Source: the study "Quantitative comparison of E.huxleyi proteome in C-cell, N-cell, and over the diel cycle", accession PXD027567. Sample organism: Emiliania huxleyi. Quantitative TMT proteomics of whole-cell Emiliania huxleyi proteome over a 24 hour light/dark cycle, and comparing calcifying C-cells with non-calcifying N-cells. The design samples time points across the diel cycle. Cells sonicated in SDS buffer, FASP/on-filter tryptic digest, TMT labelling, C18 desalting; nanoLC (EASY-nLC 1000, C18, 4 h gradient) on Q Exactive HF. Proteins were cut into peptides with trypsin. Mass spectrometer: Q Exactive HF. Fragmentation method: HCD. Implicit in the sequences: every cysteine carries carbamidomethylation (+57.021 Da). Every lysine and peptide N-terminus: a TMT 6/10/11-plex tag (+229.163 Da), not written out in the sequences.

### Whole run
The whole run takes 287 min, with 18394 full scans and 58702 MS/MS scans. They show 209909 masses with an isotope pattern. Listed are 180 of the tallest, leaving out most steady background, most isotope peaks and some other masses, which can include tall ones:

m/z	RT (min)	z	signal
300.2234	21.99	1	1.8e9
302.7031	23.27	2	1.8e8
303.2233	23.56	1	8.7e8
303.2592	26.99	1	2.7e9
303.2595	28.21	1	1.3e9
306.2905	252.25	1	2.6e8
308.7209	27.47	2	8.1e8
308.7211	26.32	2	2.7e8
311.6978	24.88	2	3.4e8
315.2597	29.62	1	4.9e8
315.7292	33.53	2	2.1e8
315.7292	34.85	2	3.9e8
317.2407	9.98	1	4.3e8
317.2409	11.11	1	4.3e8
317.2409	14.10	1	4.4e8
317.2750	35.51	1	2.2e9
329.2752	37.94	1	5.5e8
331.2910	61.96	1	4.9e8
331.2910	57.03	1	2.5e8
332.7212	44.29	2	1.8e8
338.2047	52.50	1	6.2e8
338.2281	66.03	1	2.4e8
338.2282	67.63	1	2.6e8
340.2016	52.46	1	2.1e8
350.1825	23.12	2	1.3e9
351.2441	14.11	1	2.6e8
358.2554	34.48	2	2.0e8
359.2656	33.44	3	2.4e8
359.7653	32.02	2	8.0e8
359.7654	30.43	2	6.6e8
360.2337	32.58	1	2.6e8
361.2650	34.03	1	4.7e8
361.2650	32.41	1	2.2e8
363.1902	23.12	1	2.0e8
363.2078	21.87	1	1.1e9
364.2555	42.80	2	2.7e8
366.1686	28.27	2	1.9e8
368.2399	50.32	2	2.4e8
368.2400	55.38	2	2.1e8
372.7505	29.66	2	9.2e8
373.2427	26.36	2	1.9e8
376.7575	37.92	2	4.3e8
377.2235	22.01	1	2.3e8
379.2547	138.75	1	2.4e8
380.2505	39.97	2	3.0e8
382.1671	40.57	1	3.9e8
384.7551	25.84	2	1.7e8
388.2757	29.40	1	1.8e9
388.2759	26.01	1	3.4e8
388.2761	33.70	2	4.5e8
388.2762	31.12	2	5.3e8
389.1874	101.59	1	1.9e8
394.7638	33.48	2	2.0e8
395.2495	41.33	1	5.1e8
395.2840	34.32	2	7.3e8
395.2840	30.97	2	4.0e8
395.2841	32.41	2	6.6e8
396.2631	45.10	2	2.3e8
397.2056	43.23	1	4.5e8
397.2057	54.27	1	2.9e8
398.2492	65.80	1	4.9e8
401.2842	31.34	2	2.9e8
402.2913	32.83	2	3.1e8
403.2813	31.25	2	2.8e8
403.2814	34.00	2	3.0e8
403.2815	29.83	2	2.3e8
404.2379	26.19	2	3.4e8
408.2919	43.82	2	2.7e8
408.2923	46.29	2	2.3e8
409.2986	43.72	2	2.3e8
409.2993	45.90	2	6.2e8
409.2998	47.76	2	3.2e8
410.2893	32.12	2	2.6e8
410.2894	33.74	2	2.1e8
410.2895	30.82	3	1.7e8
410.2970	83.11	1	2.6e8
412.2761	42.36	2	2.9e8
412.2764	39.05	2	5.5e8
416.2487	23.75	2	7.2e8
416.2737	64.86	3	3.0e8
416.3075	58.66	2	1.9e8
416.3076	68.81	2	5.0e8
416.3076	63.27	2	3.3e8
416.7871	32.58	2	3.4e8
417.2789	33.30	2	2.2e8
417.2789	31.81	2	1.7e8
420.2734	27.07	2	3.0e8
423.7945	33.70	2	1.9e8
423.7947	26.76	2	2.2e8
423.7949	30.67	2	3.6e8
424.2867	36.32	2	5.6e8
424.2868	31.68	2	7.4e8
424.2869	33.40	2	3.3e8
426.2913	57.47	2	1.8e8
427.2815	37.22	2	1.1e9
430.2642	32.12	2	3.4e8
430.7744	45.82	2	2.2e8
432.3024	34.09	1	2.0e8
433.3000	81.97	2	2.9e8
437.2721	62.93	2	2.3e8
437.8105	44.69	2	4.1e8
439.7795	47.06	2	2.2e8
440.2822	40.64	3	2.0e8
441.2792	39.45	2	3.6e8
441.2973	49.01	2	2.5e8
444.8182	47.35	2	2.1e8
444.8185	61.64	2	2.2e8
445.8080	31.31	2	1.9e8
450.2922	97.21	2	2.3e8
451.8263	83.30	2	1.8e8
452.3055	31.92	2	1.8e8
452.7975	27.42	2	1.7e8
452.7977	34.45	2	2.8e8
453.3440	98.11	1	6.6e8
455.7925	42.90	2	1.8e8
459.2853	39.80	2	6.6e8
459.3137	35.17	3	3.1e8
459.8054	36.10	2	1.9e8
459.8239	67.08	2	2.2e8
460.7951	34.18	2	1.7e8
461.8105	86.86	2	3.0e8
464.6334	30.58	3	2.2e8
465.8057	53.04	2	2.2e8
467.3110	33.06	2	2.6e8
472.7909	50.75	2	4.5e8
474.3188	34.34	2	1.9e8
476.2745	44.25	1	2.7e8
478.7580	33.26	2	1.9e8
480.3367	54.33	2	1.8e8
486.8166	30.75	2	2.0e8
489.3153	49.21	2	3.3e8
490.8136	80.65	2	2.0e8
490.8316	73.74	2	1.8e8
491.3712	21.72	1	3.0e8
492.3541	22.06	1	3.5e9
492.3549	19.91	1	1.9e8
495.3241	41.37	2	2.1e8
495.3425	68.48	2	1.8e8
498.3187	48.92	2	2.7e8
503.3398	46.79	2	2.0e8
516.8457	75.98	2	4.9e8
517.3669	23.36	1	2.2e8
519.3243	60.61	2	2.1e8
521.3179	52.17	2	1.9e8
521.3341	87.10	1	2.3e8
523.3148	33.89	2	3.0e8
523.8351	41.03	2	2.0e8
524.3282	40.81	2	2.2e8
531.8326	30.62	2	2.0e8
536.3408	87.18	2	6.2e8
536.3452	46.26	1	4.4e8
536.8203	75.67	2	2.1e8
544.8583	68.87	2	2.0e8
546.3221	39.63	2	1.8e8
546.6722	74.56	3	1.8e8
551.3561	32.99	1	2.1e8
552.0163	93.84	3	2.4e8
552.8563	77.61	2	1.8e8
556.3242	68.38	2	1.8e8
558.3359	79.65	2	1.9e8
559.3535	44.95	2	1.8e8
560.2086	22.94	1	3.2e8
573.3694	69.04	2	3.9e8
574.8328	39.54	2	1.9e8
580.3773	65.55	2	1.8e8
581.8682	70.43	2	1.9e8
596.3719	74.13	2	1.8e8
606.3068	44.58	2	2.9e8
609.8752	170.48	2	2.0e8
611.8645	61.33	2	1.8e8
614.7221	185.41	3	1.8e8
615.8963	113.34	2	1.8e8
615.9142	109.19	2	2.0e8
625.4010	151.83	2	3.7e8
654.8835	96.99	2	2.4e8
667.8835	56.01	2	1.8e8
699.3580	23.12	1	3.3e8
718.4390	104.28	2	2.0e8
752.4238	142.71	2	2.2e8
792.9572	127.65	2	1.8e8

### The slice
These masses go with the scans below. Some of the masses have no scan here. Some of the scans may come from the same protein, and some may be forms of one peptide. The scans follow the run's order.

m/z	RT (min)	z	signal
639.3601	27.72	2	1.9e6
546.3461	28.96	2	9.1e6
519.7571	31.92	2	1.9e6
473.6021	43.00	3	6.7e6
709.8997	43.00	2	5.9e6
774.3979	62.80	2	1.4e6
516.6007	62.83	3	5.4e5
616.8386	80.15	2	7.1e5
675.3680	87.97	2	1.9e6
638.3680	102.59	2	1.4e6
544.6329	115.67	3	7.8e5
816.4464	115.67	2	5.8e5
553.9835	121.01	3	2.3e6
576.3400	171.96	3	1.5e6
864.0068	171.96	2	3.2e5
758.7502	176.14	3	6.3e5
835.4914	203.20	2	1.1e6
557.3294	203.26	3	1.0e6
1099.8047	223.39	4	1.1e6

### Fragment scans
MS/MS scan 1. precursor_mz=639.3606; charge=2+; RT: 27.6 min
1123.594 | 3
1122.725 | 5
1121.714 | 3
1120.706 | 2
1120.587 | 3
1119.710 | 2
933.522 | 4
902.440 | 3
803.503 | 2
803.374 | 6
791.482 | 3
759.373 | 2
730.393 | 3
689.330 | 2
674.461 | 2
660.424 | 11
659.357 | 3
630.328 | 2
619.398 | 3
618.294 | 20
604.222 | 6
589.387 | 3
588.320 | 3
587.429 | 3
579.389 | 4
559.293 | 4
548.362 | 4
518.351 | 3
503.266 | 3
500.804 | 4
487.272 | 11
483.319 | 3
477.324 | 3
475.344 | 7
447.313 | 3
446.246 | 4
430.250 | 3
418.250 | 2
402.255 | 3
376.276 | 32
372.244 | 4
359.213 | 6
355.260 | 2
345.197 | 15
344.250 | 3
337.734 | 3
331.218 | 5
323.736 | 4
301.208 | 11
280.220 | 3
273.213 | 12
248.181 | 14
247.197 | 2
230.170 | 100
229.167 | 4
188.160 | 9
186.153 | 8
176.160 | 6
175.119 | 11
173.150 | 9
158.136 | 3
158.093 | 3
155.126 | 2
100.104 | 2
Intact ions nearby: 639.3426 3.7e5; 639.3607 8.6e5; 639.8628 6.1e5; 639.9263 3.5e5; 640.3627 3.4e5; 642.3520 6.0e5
Peak annotations: tag ion 230.17 | y1 376.28 | b1 359.21 | a1 331.22 | b3 559.29 | b2 430.25 | y2 477.32 | a2 402.26 | b6 902.44
Plausible peptides: {"EAEQNTK": 0.50, "EAEEAAAK picked at isotope +1": 0.10}
The evidence is split between these peptides.

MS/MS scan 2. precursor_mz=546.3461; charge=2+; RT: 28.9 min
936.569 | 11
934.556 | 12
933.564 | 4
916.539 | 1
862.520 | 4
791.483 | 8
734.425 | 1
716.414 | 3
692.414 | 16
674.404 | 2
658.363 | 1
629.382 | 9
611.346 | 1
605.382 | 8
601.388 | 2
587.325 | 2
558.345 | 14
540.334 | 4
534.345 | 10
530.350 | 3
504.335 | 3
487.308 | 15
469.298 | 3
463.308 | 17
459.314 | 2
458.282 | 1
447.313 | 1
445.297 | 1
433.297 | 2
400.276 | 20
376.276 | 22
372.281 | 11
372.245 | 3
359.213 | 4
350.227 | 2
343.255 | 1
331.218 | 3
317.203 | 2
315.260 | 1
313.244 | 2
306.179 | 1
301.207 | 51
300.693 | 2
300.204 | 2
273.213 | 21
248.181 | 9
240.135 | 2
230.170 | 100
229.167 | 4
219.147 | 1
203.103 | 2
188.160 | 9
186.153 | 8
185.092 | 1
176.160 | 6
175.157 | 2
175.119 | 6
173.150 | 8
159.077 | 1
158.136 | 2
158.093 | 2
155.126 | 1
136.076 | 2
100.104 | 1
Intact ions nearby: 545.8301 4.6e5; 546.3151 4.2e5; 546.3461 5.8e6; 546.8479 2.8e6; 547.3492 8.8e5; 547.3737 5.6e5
Peak annotations: tag ion 230.17 | b1 301.21 | y1 376.28 | a1 273.21 | y2 463.31 | b4 558.35 | y3 534.35 | b5 629.38 | y6 791.48 | b4-H2O 540.33 | b6 716.41 | a4 530.35 | b2 372.25 | a5 601.39 | y2-H2O 445.30
Plausible peptides: {"AAVSASK": 0.95}

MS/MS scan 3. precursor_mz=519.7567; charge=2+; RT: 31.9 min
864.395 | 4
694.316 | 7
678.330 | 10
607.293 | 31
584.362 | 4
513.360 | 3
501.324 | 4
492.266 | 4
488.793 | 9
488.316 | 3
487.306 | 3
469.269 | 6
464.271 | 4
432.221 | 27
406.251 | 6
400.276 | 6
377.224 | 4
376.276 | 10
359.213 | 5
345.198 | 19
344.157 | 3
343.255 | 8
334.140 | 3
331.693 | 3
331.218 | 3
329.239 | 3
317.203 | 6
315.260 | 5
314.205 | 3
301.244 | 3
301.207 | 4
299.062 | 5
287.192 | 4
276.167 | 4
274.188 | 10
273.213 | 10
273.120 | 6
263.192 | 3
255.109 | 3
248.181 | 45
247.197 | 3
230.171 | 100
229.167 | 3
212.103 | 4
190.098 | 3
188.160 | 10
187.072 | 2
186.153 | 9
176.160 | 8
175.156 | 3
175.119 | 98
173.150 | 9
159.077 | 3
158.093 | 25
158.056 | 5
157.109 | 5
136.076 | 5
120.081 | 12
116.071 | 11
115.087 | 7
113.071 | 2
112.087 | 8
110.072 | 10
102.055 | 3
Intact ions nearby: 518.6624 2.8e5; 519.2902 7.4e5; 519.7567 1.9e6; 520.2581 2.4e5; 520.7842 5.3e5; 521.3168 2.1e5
Peak annotations: tag ion 230.17 | y1 175.12 | b3 607.29 | y4 432.22 | y1-NH3 158.09 | b1 345.20 | Imm-F 120.08 | b4 678.33 | Imm-R-NH3 112.09 | y6 694.32 | y2-NH3 273.12 | a1 317.20 | y1-H2O 157.11 | a2 464.27 | b6 864.40 | b2 492.27 | internal-FDA 334.14 | y3-NH3 344.16
Plausible peptides: {"DFDAADR": 0.60}

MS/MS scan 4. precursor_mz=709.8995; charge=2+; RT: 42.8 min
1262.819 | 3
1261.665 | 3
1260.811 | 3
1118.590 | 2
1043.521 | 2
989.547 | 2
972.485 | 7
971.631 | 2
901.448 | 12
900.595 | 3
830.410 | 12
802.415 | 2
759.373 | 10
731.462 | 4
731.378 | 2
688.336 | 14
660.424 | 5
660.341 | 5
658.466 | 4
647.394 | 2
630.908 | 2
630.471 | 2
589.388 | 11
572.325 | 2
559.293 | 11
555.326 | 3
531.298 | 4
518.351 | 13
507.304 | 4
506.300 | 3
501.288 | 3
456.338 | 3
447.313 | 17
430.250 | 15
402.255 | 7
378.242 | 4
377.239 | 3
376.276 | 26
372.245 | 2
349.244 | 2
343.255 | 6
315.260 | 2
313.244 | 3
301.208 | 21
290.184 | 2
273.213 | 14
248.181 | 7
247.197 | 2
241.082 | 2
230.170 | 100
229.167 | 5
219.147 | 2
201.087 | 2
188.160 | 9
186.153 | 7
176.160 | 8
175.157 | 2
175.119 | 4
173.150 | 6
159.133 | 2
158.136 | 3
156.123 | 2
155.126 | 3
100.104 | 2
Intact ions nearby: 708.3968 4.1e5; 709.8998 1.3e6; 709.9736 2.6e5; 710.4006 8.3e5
Peak annotations: tag ion 230.17 | y1 376.28 | b1 301.21 | y2 447.31 | b2 430.25 | a1 273.21 | b4 688.34 | y3 518.35 | b7 901.45 | b6 830.41 | b3 559.29 | y4 589.39 | b5 759.37 | b8 972.49 | a2 402.26 | a4 660.34 | y5 660.42 | a3 531.30 | y6 731.46 | b9 1043.52 | y8 989.55 | a5 731.38 | a6 802.42 | internal-EA 201.09 | y9 1118.59
Plausible peptides: {"AEEEAAAAAK": 0.99}

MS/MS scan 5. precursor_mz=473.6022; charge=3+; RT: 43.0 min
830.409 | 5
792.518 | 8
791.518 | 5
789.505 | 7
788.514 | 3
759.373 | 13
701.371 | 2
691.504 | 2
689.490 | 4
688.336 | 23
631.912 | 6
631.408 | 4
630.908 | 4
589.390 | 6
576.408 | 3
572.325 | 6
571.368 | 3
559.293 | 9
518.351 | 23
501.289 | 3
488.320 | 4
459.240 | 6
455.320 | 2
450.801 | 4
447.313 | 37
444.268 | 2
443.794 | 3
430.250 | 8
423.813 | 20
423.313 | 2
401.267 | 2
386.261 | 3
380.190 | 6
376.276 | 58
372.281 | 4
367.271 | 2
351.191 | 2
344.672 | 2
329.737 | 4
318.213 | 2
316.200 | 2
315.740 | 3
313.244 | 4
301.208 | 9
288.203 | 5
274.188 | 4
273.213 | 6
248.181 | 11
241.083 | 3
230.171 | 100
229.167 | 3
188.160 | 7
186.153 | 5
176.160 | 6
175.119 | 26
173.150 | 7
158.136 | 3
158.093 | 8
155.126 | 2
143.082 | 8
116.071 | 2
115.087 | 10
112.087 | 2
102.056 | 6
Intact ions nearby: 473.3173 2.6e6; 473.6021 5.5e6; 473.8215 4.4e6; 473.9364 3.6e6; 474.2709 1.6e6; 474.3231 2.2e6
The same neutral mass as scan 4, at another charge and at about the same time. Recurring here: scan 4's b3, b4, b5, b6, y1, y2, y3 and y4.
Peak annotations: tag ion 230.17 | y1 376.28 | y2 447.31 | b4 688.34 | y3 518.35 | b5 759.37 | b3 559.29 | b1 301.21 | b2 430.25 | Imm-E 102.06 | y4 589.39 | a1 273.21 | b6 830.41
Plausible peptides: {"AEEEAAAAAK": 0.99}

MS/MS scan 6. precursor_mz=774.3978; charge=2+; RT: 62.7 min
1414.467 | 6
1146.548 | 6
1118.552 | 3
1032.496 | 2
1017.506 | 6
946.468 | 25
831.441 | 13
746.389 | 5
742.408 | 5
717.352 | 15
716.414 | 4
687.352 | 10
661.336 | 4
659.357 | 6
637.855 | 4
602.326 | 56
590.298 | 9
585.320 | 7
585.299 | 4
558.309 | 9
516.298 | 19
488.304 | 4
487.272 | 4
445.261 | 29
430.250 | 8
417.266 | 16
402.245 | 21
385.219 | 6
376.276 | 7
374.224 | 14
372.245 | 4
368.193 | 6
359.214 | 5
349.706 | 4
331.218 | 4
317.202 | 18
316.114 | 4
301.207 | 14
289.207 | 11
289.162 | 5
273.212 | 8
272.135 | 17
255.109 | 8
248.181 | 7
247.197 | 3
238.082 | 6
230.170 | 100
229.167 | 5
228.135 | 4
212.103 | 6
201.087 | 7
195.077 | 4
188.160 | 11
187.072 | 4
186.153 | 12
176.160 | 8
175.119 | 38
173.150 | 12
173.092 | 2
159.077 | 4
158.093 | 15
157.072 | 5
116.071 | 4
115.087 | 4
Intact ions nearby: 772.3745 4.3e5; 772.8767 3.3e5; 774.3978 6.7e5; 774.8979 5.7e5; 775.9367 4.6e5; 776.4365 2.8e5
Peak annotations: tag ion 230.17 | y5 602.33 | y1 175.12 | b3 445.26 | b8 946.47 | y3 402.25 | b4 516.30 | b1 317.20 | y2-NH3 272.14 | a3 417.27 | y1-NH3 158.09 | y6 717.35 | b2 374.22 | b7 831.44 | a1 289.21 | internal-AE 201.09 | b5-H2O 585.32 | y3-NH3 385.22 | b10 1146.55 | b9 1017.51 | y2 289.16 | internal-DAE 316.11 | a4 488.30 | b6 716.41 | internal-DA 187.07 | internal-IN 228.14 | y5-NH3 585.30 | internal-AS 159.08 | a10 1118.55 | internal-AE-CO 173.09 | y9 1032.50
Plausible peptides: {"SGAASLDDAEINR": 0.99}

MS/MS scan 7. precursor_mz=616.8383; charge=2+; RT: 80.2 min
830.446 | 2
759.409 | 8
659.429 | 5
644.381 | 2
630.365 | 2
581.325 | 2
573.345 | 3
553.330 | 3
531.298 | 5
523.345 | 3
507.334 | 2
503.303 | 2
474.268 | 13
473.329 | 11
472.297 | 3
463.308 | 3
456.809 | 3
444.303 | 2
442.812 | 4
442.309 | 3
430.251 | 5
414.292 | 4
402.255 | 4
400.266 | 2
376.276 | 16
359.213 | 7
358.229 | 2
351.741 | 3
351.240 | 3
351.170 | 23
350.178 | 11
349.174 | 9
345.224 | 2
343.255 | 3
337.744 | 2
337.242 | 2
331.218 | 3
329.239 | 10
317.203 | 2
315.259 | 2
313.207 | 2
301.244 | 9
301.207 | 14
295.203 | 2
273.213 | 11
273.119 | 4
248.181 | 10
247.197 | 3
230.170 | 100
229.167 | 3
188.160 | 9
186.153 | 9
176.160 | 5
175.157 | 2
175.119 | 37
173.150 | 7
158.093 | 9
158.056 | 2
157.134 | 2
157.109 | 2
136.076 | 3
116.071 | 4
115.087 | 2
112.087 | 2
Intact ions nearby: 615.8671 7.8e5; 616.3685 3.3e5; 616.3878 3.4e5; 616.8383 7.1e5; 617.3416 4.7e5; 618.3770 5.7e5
Peak annotations: tag ion 230.17 | y1 175.12 | b1 301.21 | y4 474.27 | a1 273.21 | y1-NH3 158.09 | b5 759.41 | b2 430.25 | b3 531.30 | a2 402.26 | y2-NH3 273.12 | a3 503.30 | b4 644.38 | Imm-R-NH3 112.09 | b6 830.45 | y1-H2O 157.11
Plausible peptides: {"AETIDALDR": 0.90}

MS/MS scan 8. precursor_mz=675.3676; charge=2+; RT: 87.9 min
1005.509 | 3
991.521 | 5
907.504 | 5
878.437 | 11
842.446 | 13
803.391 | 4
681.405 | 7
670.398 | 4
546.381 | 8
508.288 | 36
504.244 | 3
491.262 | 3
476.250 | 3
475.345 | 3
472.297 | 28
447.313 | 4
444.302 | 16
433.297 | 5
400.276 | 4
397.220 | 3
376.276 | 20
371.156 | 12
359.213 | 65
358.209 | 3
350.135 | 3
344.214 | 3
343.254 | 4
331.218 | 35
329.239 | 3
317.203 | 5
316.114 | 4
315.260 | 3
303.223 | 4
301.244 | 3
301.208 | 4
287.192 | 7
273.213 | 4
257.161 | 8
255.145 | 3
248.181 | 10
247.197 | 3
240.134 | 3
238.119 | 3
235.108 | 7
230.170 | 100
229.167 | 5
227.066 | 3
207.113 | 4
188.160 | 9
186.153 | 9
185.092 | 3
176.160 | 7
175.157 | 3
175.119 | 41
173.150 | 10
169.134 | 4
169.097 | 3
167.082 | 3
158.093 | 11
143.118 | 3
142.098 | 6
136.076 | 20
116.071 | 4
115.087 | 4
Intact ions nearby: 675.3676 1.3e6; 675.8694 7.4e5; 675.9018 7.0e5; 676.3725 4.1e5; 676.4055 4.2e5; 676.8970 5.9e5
Peak annotations: tag ion 230.17 | b1 359.21 | y1 175.12 | y4 508.29 | a1 331.22 | b2 472.30 | Imm-Y 136.08 | a2 444.30 | b6 842.45 | internal-PSAD 371.16 | y1-NH3 158.09 | y8 878.44 | y2-NH3 257.16 | internal-YA 235.11 | y9 991.52 | internal-YA-CO 207.11 | y4-NH3 491.26 | b7 1005.51 | internal-ADY 350.14 | internal-PS 185.09 | internal-PS-H2O 167.08
Plausible peptides: {"EIPSADYAVR": 0.99}

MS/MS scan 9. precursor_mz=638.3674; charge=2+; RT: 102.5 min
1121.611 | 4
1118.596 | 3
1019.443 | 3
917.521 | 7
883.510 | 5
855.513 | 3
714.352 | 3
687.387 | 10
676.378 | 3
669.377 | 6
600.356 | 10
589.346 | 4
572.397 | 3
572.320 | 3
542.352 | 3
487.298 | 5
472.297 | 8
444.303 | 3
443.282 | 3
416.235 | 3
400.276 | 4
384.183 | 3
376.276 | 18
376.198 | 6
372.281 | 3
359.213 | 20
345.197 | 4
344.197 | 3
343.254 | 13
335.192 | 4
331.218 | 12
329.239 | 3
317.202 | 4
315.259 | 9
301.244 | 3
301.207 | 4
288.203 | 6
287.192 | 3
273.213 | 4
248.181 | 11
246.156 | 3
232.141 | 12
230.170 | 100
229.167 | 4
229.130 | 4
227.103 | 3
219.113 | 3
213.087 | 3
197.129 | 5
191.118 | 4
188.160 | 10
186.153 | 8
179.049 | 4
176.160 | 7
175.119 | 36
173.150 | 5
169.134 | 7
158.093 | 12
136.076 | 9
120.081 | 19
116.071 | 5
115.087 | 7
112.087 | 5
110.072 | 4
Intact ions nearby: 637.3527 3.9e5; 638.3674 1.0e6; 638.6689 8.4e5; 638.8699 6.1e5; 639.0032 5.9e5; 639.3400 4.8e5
Peak annotations: tag ion 230.17 | y1 175.12 | b1 359.21 | Imm-F 120.08 | a1 331.22 | y1-NH3 158.09 | b3 600.36 | b4 687.39 | b2 472.30 | y8 917.52 | b4-H2O 669.38 | y3-NH3 376.20 | b6 883.51 | Imm-R-NH3 112.09 | y2-NH3 229.13 | y5 589.35 | a2 444.30 | a6 855.51 | internal-PVF 344.20 | y6 676.38 | y2 246.16 | y5-NH3 572.32
Plausible peptides: {"ELQSPVFAR": 0.99}

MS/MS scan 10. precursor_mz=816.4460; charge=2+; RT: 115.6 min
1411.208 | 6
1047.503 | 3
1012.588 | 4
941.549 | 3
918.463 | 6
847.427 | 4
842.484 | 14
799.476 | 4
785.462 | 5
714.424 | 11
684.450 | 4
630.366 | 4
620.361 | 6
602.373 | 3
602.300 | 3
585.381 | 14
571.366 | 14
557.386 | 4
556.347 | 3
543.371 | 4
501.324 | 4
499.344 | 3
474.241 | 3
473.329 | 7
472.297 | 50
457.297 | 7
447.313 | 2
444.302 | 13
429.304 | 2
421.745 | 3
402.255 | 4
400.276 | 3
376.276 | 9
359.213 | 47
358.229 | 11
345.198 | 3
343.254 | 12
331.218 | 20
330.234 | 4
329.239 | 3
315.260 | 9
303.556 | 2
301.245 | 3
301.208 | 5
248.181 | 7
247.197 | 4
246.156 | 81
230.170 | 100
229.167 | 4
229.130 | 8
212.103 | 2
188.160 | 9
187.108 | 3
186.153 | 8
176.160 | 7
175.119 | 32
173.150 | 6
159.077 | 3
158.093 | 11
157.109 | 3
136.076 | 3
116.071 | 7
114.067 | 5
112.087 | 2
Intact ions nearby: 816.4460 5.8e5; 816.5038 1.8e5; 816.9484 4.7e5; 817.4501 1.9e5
Peak annotations: tag ion 230.17 | y2 246.16 | b2 472.30 | b1 359.21 | y1 175.12 | a1 331.22 | b6 842.48 | b3 585.38 | a2 444.30 | b4 714.42 | y1-NH3 158.09 | y2-NH3 229.13 | y10 918.46 | b5 785.46 | a3 557.39 | b8 1012.59 | y9 847.43 | b7 941.55 | internal-AS 159.08 | y1-H2O 157.11 | y11 1047.50 | Imm-R-NH3 112.09
Plausible peptides: {"ELIEAGVASTADAR": 0.99}

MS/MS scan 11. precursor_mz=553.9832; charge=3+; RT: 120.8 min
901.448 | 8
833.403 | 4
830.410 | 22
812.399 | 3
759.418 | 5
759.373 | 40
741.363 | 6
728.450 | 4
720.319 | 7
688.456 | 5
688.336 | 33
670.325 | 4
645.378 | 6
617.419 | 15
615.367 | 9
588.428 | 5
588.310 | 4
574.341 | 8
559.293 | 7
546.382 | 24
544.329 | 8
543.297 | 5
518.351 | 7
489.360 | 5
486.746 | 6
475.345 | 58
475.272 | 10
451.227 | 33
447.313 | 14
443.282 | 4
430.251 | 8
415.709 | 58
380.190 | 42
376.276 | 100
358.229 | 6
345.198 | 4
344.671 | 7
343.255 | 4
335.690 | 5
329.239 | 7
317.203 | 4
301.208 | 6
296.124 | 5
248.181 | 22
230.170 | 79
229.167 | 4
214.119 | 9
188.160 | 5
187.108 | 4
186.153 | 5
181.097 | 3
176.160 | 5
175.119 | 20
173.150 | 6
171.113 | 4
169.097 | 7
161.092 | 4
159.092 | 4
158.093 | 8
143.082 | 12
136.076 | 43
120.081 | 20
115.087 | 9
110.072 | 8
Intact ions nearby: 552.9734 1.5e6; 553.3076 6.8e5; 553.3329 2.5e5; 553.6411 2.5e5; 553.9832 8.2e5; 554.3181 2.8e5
Peak annotations: y1 376.28 | tag ion 230.17 | y2 475.35 | b5 759.37 | b4 688.34 | y3 546.38 | b6 830.41 | y4 617.42 | internal-AAA 214.12 | b7 901.45 | b2 430.25 | b3 559.29 | b1 301.21 | b5-H2O 741.36 | y5 688.46 | b4-H2O 670.33 | b6-H2O 812.40
Plausible peptides: {"AEEEAAAAAAAVK": 0.99}

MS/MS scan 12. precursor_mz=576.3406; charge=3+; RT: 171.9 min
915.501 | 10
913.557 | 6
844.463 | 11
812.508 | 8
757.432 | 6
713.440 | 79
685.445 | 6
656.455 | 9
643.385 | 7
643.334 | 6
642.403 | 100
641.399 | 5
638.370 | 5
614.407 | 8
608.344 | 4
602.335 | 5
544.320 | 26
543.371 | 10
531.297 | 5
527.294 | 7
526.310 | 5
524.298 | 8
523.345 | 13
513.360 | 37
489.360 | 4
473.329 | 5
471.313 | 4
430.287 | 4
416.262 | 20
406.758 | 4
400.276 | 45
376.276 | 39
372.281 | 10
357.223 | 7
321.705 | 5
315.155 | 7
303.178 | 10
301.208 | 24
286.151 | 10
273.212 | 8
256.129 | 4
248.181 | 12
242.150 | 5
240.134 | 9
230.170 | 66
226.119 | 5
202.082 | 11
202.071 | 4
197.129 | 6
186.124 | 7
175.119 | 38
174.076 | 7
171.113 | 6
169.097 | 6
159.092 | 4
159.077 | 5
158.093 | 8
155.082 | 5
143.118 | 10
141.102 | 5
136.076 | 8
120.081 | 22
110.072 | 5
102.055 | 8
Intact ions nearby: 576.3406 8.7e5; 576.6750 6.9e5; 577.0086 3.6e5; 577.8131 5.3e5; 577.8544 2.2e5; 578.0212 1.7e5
Peak annotations: b4 642.40 | b5 713.44 | tag ion 230.17 | b2 400.28 | y1 175.12 | b3 513.36 | y4 544.32 | b1 301.21 | y3 416.26 | y7 844.46 | internal-SN 202.08 | y2-NH3 286.15 | y2 303.18 | y8 915.50 | a2 372.28 | internal-AV-CO 143.12 | Imm-E 102.06 | a1 273.21 | a4 614.41 | b6 812.51 | y1-NH3 158.09 | y4-NH3 527.29 | y5 643.39 | y6 757.43 | a5 685.45 | internal-AV 171.11 | y4-H2O 526.31 | internal-AS 159.08 | internal-QL 242.15
Plausible peptides: {"AVLEAVASNVQLQR": 0.99}

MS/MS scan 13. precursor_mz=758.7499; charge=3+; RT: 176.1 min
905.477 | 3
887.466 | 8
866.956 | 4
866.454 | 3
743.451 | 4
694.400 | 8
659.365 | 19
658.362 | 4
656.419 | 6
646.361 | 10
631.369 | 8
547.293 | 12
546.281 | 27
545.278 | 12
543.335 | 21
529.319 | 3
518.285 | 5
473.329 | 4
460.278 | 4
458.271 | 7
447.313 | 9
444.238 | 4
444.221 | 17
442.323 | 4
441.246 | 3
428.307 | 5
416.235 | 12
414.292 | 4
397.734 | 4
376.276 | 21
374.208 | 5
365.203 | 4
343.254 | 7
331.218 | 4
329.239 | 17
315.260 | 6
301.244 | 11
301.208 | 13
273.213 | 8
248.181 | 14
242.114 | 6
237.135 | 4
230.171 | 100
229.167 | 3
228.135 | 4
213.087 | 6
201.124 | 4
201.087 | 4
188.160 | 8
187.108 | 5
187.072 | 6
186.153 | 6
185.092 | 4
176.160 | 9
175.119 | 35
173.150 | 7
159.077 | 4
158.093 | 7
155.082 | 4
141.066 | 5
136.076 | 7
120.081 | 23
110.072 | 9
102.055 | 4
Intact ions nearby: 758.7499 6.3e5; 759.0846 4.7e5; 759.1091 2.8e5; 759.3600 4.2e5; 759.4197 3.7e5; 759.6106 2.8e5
Peak annotations: tag ion 230.17 | y1 175.12 | Imm-F 120.08 | b3 543.34 | b1 329.24 | a1 301.24 | y6-NH3 694.40 | y1-NH3 158.09 | y4 458.27 | b4 656.42 | b2 428.31 | y16++ isotope 866.96 | b5 743.45 | Imm-E 102.06 | y16++ 866.45 | y4-NH3 441.25
Plausible peptides: {"VVDLSSGEEAFSLPRPSVR": 0.90}
Looks chimeric with: TTDVTGTIVQFTGDDGSAAEM(+15.99)VM(+15.99)PGDR, charge 4, m/z 758.86; its peaks: y4 444.22 | b3 547.29 | b4 646.36 | b7 905.48

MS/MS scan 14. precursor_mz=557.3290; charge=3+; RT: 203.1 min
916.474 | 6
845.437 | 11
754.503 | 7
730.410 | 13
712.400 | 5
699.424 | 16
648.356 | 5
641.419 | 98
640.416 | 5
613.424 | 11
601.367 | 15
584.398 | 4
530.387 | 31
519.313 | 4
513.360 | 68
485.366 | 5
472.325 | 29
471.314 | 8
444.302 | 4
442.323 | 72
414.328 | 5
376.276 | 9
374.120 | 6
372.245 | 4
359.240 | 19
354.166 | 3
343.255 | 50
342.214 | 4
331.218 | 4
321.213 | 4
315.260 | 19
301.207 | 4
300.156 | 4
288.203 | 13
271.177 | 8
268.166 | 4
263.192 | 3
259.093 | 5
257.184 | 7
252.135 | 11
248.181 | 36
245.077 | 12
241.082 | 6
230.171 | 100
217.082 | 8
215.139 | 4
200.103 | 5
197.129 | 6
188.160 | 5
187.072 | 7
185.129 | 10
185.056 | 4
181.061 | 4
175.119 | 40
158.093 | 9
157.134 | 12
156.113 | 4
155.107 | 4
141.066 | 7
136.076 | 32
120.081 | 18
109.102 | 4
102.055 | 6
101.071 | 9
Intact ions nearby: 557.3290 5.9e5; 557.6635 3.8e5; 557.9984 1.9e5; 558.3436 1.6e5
Peak annotations: tag ion 230.17 | b4 641.42 | b2 442.32 | b3 513.36 | b1 343.26 | y1 175.12 | y4 472.33 | y3 359.24 | a1 315.26 | y5 601.37 | y2 288.20 | y6 730.41 | internal-DE 245.08 | internal-LA-CO 157.13 | a4 613.42 | y7 845.44 | internal-LA 185.13 | Imm-Q 101.07 | y1-NH3 158.09 | y2-NH3 271.18 | internal-DE-CO 217.08 | b5 754.50 | internal-AD 187.07 | y8 916.47 | internal-DEE 374.12 | Imm-E 102.06 | internal-EE-H2O 241.08 | a2 414.33 | internal-AQ 200.10 | internal-EE 259.09 | y6-H2O 712.40 | a3 485.37 | internal-LAD 300.16 | y3-NH3 342.21
Plausible peptides: {"IVAQLADEELALR": 0.99}

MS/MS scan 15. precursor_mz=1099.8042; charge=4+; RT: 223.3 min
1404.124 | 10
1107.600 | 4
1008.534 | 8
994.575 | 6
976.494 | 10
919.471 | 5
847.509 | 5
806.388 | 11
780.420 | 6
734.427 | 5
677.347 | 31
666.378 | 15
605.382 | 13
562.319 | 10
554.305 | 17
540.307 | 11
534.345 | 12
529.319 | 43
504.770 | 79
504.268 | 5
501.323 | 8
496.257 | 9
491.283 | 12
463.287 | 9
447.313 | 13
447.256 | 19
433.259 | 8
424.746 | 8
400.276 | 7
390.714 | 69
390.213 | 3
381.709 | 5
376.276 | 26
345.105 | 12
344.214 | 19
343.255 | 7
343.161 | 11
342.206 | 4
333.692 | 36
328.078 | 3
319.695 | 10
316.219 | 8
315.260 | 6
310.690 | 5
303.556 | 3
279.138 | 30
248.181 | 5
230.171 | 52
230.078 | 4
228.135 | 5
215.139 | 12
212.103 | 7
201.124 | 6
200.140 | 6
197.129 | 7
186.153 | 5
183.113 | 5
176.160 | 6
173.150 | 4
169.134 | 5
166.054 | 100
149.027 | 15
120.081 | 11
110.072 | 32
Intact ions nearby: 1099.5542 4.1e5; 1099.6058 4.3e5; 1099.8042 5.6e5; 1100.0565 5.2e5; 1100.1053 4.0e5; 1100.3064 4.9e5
Peak annotations: no assignments
Plausible peptides: no reliable match

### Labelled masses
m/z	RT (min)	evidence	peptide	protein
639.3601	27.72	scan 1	EAEQNTK (uncertain)	-
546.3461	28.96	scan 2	AAVSASK	a variant or close relative of Cysteinyl-tRNA ligase anticodon binding domain-containing protein (R1BSX7)
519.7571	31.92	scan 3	DFDAADR (uncertain)	Cysteinyl-tRNA ligase anticodon binding domain-containing protein (R1BSX7), if the peptide is right
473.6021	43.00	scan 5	AEEEAAAAAK	a variant or close relative of Cysteinyl-tRNA ligase anticodon binding domain-containing protein (R1BSX7)
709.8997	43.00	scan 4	AEEEAAAAAK	a variant or close relative of Cysteinyl-tRNA ligase anticodon binding domain-containing protein (R1BSX7)
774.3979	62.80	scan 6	SGAASLDDAEINR	Cysteinyl-tRNA ligase anticodon binding domain-containing protein (R1BSX7)
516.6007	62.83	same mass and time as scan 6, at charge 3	SGAASLDDAEINR	Cysteinyl-tRNA ligase anticodon binding domain-containing protein (R1BSX7)
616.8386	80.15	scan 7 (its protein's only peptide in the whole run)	AETIDALDR	Helicase (R1E1Z5) (rests on one peptide)
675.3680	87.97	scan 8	EIPSADYAVR	Cysteinyl-tRNA ligase anticodon binding domain-containing protein (R1BSX7)
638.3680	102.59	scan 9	ELQSPVFAR	Cysteinyl-tRNA ligase anticodon binding domain-containing protein (R1BSX7)
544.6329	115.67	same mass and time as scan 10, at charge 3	ELIEAGVASTADAR	Cysteinyl-tRNA ligase anticodon binding domain-containing protein (R1BSX7)
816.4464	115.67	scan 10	ELIEAGVASTADAR	Cysteinyl-tRNA ligase anticodon binding domain-containing protein (R1BSX7)
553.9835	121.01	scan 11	AEEEAAAAAAAVK	a variant or close relative of Cysteinyl-tRNA ligase anticodon binding domain-containing protein (R1BSX7)
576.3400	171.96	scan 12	AVLEAVASNVQLQR	Cysteinyl-tRNA ligase anticodon binding domain-containing protein (R1BSX7)
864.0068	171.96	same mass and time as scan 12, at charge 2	AVLEAVASNVQLQR	Cysteinyl-tRNA ligase anticodon binding domain-containing protein (R1BSX7)
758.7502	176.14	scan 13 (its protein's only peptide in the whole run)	VVDLSSGEEAFSLPRPSVR	Eukaryotic translation initiation factor 2A (R1BJY4) (rests on one peptide)
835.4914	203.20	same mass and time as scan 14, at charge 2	IVAQLADEELALR	Cysteinyl-tRNA ligase anticodon binding domain-containing protein (R1BSX7)
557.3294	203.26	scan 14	IVAQLADEELALR	Cysteinyl-tRNA ligase anticodon binding domain-containing protein (R1BSX7)
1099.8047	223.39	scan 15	no label	-

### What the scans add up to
- Scans 2, 4, 5, 6, 8, 9, 10, 11, 12 and 14: 9 peptides of Cysteinyl-tRNA ligase anticodon binding domain-containing protein (EMIHUDRAFT_464758, R1BSX7) or of its close relatives. Scan 3 may belong here too.